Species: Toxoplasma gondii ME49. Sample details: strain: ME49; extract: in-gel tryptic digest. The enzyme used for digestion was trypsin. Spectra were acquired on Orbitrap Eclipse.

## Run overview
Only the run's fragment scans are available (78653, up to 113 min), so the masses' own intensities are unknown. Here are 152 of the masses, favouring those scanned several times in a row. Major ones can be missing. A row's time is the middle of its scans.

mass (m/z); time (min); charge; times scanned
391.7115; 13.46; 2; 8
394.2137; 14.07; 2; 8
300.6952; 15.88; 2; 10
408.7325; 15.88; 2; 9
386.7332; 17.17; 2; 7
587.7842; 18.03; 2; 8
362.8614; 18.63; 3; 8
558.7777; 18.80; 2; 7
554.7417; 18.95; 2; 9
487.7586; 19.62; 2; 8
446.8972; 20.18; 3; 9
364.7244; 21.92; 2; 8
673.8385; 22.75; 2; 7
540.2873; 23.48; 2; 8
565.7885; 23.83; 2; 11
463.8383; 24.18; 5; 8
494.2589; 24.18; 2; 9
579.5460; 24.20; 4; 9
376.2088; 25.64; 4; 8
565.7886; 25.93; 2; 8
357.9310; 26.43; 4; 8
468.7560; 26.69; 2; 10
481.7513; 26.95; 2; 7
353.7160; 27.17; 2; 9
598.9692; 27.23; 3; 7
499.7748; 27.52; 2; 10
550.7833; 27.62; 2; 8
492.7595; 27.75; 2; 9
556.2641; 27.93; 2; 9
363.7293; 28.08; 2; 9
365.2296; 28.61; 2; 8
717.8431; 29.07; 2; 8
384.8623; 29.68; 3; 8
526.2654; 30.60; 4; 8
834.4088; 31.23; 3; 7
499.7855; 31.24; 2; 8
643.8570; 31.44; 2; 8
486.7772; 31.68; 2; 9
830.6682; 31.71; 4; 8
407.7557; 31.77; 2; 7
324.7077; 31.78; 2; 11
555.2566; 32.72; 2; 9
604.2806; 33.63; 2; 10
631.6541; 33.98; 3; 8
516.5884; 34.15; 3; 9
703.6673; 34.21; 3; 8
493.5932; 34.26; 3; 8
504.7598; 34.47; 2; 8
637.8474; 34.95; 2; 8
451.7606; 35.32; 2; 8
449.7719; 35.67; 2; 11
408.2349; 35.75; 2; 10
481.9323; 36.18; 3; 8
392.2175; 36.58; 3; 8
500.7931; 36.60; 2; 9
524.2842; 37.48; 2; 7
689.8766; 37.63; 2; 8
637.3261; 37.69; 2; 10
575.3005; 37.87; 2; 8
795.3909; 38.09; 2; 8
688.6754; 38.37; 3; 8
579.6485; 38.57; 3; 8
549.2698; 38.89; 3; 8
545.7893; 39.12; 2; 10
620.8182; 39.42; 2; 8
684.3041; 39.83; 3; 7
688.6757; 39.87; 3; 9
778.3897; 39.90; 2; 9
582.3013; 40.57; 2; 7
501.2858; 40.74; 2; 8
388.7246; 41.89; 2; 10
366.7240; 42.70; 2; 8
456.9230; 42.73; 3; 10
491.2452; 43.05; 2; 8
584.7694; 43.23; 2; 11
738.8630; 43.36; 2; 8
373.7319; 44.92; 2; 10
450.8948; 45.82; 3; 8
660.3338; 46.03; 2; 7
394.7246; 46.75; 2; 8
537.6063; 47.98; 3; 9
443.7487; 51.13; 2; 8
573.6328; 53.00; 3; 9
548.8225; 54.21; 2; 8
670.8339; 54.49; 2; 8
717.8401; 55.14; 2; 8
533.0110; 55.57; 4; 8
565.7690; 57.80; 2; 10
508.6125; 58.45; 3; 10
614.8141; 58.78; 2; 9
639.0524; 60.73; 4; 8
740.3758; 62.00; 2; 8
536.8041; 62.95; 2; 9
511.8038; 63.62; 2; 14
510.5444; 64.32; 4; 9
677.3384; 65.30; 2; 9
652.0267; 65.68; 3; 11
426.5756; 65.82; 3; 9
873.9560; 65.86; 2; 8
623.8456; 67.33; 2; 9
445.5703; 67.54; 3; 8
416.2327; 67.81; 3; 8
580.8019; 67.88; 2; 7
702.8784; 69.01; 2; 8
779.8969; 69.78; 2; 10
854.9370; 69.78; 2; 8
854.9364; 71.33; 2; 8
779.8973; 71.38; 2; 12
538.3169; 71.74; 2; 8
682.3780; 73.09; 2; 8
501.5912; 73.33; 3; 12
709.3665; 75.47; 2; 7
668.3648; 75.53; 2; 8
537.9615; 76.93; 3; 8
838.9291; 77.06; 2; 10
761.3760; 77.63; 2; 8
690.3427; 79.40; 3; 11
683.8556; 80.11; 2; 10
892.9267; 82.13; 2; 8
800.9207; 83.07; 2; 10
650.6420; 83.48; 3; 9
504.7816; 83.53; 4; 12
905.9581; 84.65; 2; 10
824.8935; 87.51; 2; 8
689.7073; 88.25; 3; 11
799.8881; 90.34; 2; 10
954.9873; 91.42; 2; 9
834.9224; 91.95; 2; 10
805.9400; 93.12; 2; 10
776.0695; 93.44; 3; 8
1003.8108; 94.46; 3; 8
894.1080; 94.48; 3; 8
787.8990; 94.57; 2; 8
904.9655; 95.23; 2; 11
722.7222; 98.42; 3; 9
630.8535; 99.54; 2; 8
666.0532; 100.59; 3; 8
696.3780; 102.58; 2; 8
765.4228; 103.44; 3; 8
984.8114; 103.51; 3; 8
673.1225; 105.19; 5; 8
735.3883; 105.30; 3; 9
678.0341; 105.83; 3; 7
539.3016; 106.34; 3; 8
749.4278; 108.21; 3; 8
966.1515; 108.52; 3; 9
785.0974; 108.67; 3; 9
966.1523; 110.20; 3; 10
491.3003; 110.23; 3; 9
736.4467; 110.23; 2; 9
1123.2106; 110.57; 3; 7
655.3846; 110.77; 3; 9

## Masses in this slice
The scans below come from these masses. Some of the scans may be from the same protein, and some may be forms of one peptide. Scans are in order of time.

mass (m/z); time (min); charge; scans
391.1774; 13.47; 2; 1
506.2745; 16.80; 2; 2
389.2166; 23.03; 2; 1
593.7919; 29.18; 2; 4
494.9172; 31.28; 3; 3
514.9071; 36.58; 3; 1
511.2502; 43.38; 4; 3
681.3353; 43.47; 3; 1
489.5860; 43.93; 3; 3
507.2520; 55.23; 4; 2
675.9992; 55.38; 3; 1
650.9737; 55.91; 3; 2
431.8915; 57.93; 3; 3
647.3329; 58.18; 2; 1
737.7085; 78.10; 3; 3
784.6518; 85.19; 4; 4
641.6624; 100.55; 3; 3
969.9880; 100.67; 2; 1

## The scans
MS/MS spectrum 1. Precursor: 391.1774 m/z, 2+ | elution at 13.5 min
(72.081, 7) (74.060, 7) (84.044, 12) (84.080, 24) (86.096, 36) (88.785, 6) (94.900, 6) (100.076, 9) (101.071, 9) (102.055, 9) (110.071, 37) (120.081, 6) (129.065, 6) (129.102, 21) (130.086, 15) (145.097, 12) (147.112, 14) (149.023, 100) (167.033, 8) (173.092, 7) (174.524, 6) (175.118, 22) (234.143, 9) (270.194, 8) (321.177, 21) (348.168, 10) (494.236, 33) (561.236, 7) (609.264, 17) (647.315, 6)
Putative IDs:
1. ATDGFDR: 0.60
Ion assignments: immonium T (74.06), immonium F (120.08), a2 (145.10), b2 (173.09), y1 (175.12), y4 (494.24), y5 (609.26)

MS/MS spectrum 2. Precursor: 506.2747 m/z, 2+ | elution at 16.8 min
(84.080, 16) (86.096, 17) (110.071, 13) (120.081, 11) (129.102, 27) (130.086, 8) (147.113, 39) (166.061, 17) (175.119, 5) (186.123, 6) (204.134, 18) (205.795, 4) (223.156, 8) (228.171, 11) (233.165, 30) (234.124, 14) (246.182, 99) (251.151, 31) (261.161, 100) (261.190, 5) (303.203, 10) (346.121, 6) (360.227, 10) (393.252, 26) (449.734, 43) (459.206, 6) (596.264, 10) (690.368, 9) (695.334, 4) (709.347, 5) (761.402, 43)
Putative IDs:
1. LHANC(cam)LVGK: 0.99
Ion assignments: immonium K-NH3 (84.08), immonium L/I (86.10), immonium H (110.07), y1-H2O (129.10), y1-NH3 (130.09), y1 (147.11), y2-H2O (186.12), y2 (204.13), a2 (223.16), b2 (251.15), y3 (303.20), int ANC(cam) (346.12), y8++ (449.73), int ANC(cam)L (459.21), b5 (596.26), y6 (690.37), b6 (709.35), y7 (761.40)

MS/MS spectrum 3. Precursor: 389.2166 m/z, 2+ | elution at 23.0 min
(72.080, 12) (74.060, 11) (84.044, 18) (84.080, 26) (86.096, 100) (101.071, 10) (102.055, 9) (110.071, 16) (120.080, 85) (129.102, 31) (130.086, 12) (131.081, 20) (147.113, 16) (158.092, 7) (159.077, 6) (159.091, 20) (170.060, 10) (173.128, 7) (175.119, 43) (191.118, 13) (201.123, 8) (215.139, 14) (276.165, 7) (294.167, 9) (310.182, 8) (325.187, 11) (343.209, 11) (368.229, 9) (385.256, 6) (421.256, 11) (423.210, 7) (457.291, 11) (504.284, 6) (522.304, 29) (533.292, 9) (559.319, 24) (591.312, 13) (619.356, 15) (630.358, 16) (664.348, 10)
Putative IDs:
1. SAPTVFR: 0.30
2. TGPFSLR: 0.30
Another sequence also explains some of the peaks.
Ion assignments under the best match: immonium V (72.08), immonium T (74.06), immonium F (120.08), a2 (131.08), y1-NH3 (158.09), b2 (159.08), y1 (175.12), y5++ (310.18), y3 (421.26), y4 (522.30), y5 (619.36)

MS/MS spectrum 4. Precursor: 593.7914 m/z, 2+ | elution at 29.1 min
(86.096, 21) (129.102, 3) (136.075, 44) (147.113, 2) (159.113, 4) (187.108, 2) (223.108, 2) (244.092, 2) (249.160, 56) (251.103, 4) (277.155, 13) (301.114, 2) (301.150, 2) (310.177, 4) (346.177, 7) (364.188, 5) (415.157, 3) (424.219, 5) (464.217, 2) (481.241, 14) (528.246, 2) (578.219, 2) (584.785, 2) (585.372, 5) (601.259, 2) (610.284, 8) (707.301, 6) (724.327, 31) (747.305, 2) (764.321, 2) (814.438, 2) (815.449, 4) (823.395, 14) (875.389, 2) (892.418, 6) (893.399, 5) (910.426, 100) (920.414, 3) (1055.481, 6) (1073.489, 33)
Putative IDs:
1. IYSVNEGNYK: 0.99
Ion assignments: immonium L/I (86.10), y1-H2O (129.10), immonium Y (136.08), y1 (147.11), int SV-CO (159.11), int SV (187.11), int YS-CO (223.11), int NE (244.09), a2 (249.16), int YS (251.10), b2 (277.16), int NEG (301.11), int SVN (301.15), y2 (310.18), b3-H2O (346.18), b3 (364.19), int NEGN (415.16), y3 (424.22), y4-NH3 (464.22), y4 (481.24), y9-H2O++ (528.25), prec-H2O++ (584.79), y5 (610.28), y6-NH3 (707.30), y6 (724.33), y7 (823.40), y8-H2O (892.42), y8-NH3 (893.40), y8 (910.43), y9-H2O (1055.48), y9 (1073.49)

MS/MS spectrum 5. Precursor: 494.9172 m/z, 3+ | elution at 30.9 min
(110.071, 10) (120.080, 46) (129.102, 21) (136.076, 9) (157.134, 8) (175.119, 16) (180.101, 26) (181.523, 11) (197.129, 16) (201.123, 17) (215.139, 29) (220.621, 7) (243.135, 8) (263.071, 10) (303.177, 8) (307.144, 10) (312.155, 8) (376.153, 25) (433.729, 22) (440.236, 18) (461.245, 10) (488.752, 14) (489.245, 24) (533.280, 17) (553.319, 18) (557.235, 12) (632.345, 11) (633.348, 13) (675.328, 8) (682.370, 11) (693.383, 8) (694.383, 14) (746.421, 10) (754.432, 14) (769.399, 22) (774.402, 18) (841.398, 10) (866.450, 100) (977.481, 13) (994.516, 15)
Putative IDs:
1. IM(ox)DIQPSELHQR: 0.99
Ion assignments: immonium H (110.07), y1 (175.12), b2-CH4SO (197.13), int EL-CO (215.14), y3++ (220.62), int EL (243.14), int M(ox)D (263.07), y2 (303.18), b3-CH4SO (312.16), b3 (376.15), y7++ (433.73), y3 (440.24), a4 (461.25), y8-H2O++ (488.75), b4 (489.25), y4 (553.32), y5 (682.37), y6 (769.40), y7 (866.45), y8-NH3 (977.48), y8 (994.52)

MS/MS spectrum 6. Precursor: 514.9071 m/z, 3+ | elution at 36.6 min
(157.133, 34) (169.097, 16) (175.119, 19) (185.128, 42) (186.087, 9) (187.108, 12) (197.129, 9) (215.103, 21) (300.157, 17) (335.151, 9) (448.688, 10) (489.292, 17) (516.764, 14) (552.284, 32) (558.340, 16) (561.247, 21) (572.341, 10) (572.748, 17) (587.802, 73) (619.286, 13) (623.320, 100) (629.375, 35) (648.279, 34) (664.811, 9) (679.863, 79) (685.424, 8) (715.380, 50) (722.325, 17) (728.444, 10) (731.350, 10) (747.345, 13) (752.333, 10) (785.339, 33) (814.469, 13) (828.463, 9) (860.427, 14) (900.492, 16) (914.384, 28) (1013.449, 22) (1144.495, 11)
Putative IDs:
1. VDALMVEHSPEC(cam)R: 0.99
Ion assignments: y1 (175.12), a2 (187.11), b2 (215.10), int DAL (300.16), y2 (335.15), y7-H2O++ (448.69), y4 (561.25), y9++ (572.75), y5 (648.28), y11++ (664.81), y12++ (722.33), y6 (785.34), y7 (914.38), y8 (1013.45), y9 (1144.50)
Apparently also in the isolation window: GAGDVAAQLAR (2+, m/z 514.78): b3 (186.09), y5 (558.34), y6 (629.38), y7 (728.44), y9 (900.49)

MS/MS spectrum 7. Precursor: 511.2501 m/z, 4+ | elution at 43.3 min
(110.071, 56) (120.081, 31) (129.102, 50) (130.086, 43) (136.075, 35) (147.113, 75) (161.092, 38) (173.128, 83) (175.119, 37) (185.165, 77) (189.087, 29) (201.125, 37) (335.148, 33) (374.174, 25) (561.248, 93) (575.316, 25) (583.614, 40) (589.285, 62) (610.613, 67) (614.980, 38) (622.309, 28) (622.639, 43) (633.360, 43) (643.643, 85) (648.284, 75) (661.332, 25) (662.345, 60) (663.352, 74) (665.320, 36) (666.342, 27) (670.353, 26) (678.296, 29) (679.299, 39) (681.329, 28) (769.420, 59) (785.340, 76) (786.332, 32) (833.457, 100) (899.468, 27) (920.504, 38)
Relative to scan 6, this peptide measures about 499.27 Da heavier. Recurring here: scan 6's y1, y2, y4, y5 and y6.
Putative IDs:
1. LVDRVDALM(ox)VEHSPEC(cam)R: 0.99
Ion assignments: immonium H (110.07), y1 (175.12), a2 (185.17), y2 (335.15), y4 (561.25), y15+++ (610.61), y16+++ (643.64), y5 (648.28), prec+++ (681.33), b7 (769.42), y6 (785.34)

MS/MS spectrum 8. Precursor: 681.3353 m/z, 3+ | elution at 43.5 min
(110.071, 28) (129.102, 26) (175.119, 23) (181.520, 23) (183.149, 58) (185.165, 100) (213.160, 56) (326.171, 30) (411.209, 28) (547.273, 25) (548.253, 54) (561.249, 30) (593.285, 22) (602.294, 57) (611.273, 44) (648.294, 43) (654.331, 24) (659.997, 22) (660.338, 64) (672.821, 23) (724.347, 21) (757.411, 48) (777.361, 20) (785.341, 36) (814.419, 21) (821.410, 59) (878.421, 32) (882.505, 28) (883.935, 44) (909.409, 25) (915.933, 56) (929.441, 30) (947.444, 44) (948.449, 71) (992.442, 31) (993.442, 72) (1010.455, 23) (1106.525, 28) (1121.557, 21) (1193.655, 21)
The same neutral mass as scan 7, in a different charge state and at about the same time. The peaks in common include that scan's y1, y4 and y6.
Putative IDs:
1. LVDRVDALM(ox)VEHSPEC(cam)R: 0.90
Ion assignments: immonium H (110.07), y1 (175.12), a2 (185.17), b2 (213.16), y4 (561.25), prec-CH4SO+++ (660.00), y6 (785.34), b8 (882.51), b11-CH4SO (1193.66)

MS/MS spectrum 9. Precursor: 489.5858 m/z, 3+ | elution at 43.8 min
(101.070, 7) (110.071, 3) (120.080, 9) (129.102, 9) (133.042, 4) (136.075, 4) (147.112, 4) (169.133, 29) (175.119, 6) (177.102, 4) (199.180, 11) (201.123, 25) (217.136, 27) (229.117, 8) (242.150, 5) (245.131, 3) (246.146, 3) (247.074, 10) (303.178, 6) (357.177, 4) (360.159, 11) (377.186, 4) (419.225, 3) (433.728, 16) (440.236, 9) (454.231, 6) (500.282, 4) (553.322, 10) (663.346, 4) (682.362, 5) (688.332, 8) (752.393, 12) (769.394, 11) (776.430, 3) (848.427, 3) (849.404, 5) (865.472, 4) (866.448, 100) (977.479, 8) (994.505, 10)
Relative to scan 5, this peptide measures about 15.99 Da lighter. The peaks in common include that scan's y2, y3, y4, y5, y6, y7, y7++ and y8. Moved by the same mass: scan 5's b3 to 360.16.
Putative IDs:
1. IMDIQPSELHQR: 0.99
Ion assignments: immonium Q (101.07), immonium H (110.07), y1 (175.12), int DI-CO (201.12), a2 (217.14), int DI (229.12), int IQ (242.15), b2 (245.13), int MD (247.07), y2 (303.18), int DIQ (357.18), b3 (360.16), y7++ (433.73), y3 (440.24), int DIQP (454.23), y4 (553.32), y5 (682.36), y6 (769.39), y7 (866.45), y8-NH3 (977.48), y8 (994.51)

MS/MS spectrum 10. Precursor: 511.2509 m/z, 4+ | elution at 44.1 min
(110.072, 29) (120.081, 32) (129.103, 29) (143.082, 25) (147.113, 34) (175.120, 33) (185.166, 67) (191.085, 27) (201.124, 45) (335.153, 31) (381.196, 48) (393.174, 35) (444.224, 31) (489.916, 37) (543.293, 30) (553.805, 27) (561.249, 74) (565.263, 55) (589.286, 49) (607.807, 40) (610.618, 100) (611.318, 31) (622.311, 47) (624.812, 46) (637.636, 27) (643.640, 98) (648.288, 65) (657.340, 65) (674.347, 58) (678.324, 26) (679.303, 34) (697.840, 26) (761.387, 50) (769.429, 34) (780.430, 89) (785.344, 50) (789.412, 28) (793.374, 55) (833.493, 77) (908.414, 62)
The same precursor as scan 7. Shared peaks include scan 7's b7, y1, y2, y4, y5, y6, y15+++ and y16+++.
Putative IDs:
1. LVDRVDALM(ox)VEHSPEC(cam)R: 0.99
Ion assignments: immonium H (110.07), y1 (175.12), a2 (185.17), y2 (335.15), y6++ (393.17), y4 (561.25), y15+++ (610.62), y16+++ (643.64), y5 (648.29), b7 (769.43), y6 (785.34)

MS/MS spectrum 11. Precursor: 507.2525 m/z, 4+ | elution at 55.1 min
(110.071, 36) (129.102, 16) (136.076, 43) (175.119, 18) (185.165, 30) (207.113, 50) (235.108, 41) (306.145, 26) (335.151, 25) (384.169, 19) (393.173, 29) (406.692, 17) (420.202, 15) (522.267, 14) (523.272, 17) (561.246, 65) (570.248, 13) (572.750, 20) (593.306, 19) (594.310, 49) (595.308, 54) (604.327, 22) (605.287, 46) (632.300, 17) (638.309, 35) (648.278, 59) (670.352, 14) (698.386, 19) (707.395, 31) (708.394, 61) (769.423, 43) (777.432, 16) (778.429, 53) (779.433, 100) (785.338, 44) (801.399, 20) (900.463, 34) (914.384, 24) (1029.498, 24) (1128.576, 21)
Compared with scan 7, the neutral mass is about 15.99 Da lighter. Recurring here: that scan's b7, y1, y2, y4, y5 and y6. Shifted by that mass, divided by the ion's charge: that scan's y15+++ to 605.29, y16+++ to 638.31.
Putative IDs:
1. LVDRVDALMVEHSPEC(cam)R: 0.99
Ion assignments: immonium H (110.07), y1 (175.12), a2 (185.17), y2 (335.15), y6-H2O++ (384.17), y6++ (393.17), y4 (561.25), y9++ (572.75), y15+++ (605.29), y16+++ (638.31), y5 (648.28), b6 (698.39), b7 (769.42), y6 (785.34), y7 (914.38)

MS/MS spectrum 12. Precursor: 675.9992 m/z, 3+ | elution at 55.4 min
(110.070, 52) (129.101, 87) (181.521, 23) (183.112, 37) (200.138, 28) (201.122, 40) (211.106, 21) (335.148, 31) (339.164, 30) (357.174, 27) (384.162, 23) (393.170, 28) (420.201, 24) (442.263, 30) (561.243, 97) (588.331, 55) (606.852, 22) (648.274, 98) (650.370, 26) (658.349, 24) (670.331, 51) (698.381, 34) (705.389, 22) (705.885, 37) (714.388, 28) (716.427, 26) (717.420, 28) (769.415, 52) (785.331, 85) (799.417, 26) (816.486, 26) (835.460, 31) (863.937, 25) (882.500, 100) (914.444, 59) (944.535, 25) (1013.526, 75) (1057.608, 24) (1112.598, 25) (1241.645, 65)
The same neutral mass as scan 11, in a different charge state and at about the same time. Shared peaks include scan 11's b6, b7, y2, y4, y5, y6 and y6++.
Putative IDs:
1. LVDRVDALMVEHSPEC(cam)R: 0.99
Ion assignments: immonium H (110.07), y2 (335.15), y6-H2O++ (384.16), y6++ (393.17), y4 (561.24), y5 (648.27), b6 (698.38), b7 (769.42), y6 (785.33), b8 (882.50), b10 (1112.60), b11 (1241.65)

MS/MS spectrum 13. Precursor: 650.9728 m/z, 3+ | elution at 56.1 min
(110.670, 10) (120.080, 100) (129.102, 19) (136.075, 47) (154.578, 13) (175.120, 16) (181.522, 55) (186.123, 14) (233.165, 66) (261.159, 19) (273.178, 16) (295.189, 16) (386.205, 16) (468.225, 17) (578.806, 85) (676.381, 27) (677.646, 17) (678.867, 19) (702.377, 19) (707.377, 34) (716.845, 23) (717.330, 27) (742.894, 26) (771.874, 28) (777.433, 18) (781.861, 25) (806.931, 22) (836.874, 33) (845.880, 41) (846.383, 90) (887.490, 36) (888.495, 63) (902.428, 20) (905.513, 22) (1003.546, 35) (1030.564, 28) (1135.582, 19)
Putative IDs:
1. FLEEC(cam)HDDKTGPFSLR: 0.99
Ion assignments: immonium F (120.08), y1 (175.12), a2 (233.17), b2 (261.16), y6 (676.38), y12++ (716.85), y7 (777.43), y14-H2O++ (836.87), y14++ (845.88), y8-NH3 (888.50), y15++ (902.43), y8 (905.51), y10 (1135.58)

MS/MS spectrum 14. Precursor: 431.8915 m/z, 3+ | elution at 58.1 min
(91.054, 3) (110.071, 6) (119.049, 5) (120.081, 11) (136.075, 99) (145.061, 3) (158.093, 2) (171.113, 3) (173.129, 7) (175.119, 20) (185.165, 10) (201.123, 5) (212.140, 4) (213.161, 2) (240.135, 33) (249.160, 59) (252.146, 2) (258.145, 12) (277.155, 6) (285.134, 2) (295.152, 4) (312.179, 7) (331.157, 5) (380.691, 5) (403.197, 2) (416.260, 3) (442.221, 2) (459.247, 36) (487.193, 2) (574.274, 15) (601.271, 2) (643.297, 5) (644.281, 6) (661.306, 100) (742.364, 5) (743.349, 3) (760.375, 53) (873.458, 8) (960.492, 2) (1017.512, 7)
Putative IDs:
1. YIGSLVSDFHR: 0.99
Ion assignments: immonium H (110.07), immonium F (120.08), immonium Y (136.08), int GS (145.06), y1-NH3 (158.09), int IG (171.11), int SL-CO (173.13), y1 (175.12), int LV-CO (185.17), int SL (201.12), int LV (213.16), int IGS-H2O (240.14), a2 (249.16), int IGS (258.15), b2 (277.16), int FH (285.13), y2-NH3 (295.15), y2 (312.18), y5++ (331.16), y6++ (380.69), b4-H2O (403.20), y3-NH3 (442.22), y3 (459.25), int SDFH (487.19), y4 (574.27), y5-H2O (643.30), y5-NH3 (644.28), y5 (661.31), y6-H2O (742.36), y6-NH3 (743.35), y6 (760.38), y7 (873.46), y8 (960.49), y9 (1017.51)

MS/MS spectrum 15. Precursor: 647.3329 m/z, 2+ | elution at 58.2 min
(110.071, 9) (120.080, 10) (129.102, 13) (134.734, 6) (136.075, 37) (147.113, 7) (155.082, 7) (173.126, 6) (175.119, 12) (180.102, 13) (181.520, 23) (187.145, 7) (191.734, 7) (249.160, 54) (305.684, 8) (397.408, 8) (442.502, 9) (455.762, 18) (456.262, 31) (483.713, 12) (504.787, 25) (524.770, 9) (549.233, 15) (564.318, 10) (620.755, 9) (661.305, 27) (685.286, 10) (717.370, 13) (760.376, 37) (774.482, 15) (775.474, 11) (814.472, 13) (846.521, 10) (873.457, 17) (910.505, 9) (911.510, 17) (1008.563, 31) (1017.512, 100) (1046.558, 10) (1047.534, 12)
Same neutral mass as scan 14, in a different charge state and at about the same time. The peaks in common include scan 14's y1, y5, y6, y7 and y9.
Putative IDs:
1. YIGSLVSDFHR: 0.99
Ion assignments: immonium H (110.07), immonium F (120.08), immonium Y (136.08), y1 (175.12), a2 (249.16), y5 (661.31), y6 (760.38), y7 (873.46), y9 (1017.51)

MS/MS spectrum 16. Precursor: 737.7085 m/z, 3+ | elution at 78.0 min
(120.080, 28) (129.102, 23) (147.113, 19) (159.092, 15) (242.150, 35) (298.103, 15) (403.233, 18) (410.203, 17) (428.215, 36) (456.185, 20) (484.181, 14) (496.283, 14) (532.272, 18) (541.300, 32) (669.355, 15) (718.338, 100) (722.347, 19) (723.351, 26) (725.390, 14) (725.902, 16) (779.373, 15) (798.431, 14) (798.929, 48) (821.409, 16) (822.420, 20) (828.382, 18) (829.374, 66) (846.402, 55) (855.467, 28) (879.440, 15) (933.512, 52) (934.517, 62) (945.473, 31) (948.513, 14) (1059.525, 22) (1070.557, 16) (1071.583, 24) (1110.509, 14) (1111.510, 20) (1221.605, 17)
Putative IDs:
1. AGLADILGAAGNQNVQGEEQQK: 0.99
Ion assignments: y1-H2O (129.10), y1 (147.11), b3 (242.15), y3 (403.23), b5-H2O (410.20), b5 (428.22), y4 (532.27), b6 (541.30), y6 (718.34), y15++ (779.37), y7-H2O (828.38), y7-NH3 (829.37), y7 (846.40), y8 (945.47), y9 (1059.53)

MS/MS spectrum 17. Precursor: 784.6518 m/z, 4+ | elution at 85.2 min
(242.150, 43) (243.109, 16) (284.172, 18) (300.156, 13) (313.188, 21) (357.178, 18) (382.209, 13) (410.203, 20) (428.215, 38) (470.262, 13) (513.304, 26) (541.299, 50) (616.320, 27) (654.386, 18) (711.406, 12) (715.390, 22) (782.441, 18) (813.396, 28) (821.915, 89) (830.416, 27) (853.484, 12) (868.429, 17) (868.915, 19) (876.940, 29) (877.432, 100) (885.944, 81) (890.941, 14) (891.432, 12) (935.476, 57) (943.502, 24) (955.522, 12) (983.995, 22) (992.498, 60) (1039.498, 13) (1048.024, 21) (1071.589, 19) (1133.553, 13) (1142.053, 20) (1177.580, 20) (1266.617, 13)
Relative to scan 16, this peptide measures about 924.47 Da heavier. Shared peaks include that scan's b3, b5 and b6. Moved by the same mass: that scan's y1 to 1071.59 (y9 here).
Putative IDs:
1. AGLADILGAAGNQNVQGEEQQKLDVFANHK: 0.99
Ion assignments: b3 (242.15), int NQ (243.11), y2 (284.17), int LAD (300.16), b4 (313.19), int GLAD (357.18), b5-H2O (410.20), b5 (428.22), a6 (513.30), b6 (541.30), y5 (616.32), b7 (654.39), b8 (711.41), y6 (715.39), b9 (782.44), y7-NH3 (813.40), y14++ (821.92), y7 (830.42), b10 (853.48), y15-H2O++ (876.94), y15-NH3++ (877.43), y15++ (885.94), y16++ (935.48), y8 (943.50), y17-NH3++ (984.00), y17++ (992.50), y18-NH3++ (1048.02), y9 (1071.59), y20-NH3++ (1133.55), y20++ (1142.05), y21++ (1177.58)

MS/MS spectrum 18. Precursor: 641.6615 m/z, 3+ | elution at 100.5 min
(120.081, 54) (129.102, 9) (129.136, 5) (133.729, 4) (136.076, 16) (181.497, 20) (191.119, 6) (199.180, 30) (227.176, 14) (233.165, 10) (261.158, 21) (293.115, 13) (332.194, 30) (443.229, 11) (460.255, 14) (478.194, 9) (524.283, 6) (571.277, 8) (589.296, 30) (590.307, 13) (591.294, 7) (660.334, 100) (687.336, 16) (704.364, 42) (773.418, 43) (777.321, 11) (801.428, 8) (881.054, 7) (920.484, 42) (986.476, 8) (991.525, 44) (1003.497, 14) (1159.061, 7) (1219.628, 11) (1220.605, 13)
Putative IDs:
1. LLYEANPMAFLAEQAGGK: 0.99
Ion assignments: immonium F (120.08), y1-H2O (129.10), immonium Y (136.08), a2 (199.18), b2 (227.18), y3 (261.16), int YE (293.12), y4 (332.19), y5-NH3 (443.23), y5 (460.26), int YEAN (478.19), y6 (589.30), y7 (660.33), b6-NH3 (687.34), b6 (704.36), y8 (773.42), y9 (920.48), b9-NH3 (986.48), y10 (991.53), b9 (1003.50), y12 (1219.63)

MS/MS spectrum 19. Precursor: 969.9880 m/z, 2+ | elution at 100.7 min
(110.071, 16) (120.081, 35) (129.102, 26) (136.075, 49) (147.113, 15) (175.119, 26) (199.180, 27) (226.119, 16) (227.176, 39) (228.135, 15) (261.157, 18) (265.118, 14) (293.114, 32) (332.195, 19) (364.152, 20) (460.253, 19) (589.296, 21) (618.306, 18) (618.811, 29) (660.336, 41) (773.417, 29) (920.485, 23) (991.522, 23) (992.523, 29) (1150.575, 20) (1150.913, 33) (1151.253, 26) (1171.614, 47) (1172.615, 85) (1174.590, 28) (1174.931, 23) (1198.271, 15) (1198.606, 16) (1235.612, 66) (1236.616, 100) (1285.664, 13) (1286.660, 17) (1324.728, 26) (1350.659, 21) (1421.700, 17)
Relative to scan 18, the neutral mass is about 16.00 Da heavier. Recurring here: scan 18's y3, y4, y5, y6, y7, y8, y9 and y10. Shifted by that mass: that scan's y12 to 1235.61.
Putative IDs:
1. LLYEANPM(ox)AFLAEQAGGK: 0.99
Ion assignments: immonium F (120.08), y1-H2O (129.10), immonium Y (136.08), y1 (147.11), a2 (199.18), b2 (227.18), y3 (261.16), int YE-CO (265.12), int YE (293.11), y4 (332.20), int YEA (364.15), y5 (460.25), y6 (589.30), y12++ (618.31), y7 (660.34), y8 (773.42), y9 (920.49), y10 (991.52), y12-CH4SO (1171.61), y12 (1235.61), y12 isotope (1236.62), y13-CH4SO (1285.66), y13-CH4SO isotope (1286.66)

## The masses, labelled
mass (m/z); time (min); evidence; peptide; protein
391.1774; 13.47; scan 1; ATDGFDR (uncertain); fructose-bisphosphatase (A0A125YGG4), if the peptide is right
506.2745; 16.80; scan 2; LHANC(cam)LVGK; fructose-bisphosphatase (A0A125YGG4)
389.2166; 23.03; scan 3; SAPTVFR (only a guess); -
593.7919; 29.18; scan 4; IYSVNEGNYK; fructose-bisphosphatase (A0A125YGG4)
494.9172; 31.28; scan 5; IM(ox)DIQPSELHQR; fructose-bisphosphatase (A0A125YGG4)
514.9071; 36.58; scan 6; VDALMVEHSPEC(cam)R; fructose-bisphosphatase (A0A125YGG4)
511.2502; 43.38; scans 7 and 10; LVDRVDALM(ox)VEHSPEC(cam)R; fructose-bisphosphatase (A0A125YGG4)
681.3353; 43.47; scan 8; LVDRVDALM(ox)VEHSPEC(cam)R; fructose-bisphosphatase (A0A125YGG4)
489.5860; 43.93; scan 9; IMDIQPSELHQR; fructose-bisphosphatase (A0A125YGG4)
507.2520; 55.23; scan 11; LVDRVDALMVEHSPEC(cam)R; fructose-bisphosphatase (A0A125YGG4)
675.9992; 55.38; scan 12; LVDRVDALMVEHSPEC(cam)R; fructose-bisphosphatase (A0A125YGG4)
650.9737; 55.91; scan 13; FLEEC(cam)HDDKTGPFSLR; fructose-bisphosphatase (A0A125YGG4)
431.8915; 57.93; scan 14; YIGSLVSDFHR; fructose-bisphosphatase (A0A125YGG4)
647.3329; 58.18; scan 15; YIGSLVSDFHR; fructose-bisphosphatase (A0A125YGG4)
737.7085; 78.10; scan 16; AGLADILGAAGNQNVQGEEQQK; fructose-bisphosphatase (A0A125YGG4)
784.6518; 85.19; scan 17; AGLADILGAAGNQNVQGEEQQKLDVFANHK; fructose-bisphosphatase (A0A125YGG4)
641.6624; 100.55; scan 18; LLYEANPMAFLAEQAGGK; fructose-bisphosphatase (A0A125YGG4)
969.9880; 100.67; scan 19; LLYEANPM(ox)AFLAEQAGGK; fructose-bisphosphatase (A0A125YGG4)

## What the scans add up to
- Scans 2, 4, 5, 6, 7, 8, 9, 10, 11, 12, 13, 14, 15, 16, 17, 18 and 19: 10 peptides of fructose-bisphosphatase (TGME49_247510, A0A125YGG4). These scans cover residues 83-112, 240-249, 258-284, 307-324, 332-343 and 353-378 of its 381 residues. Scan 1 may belong here too.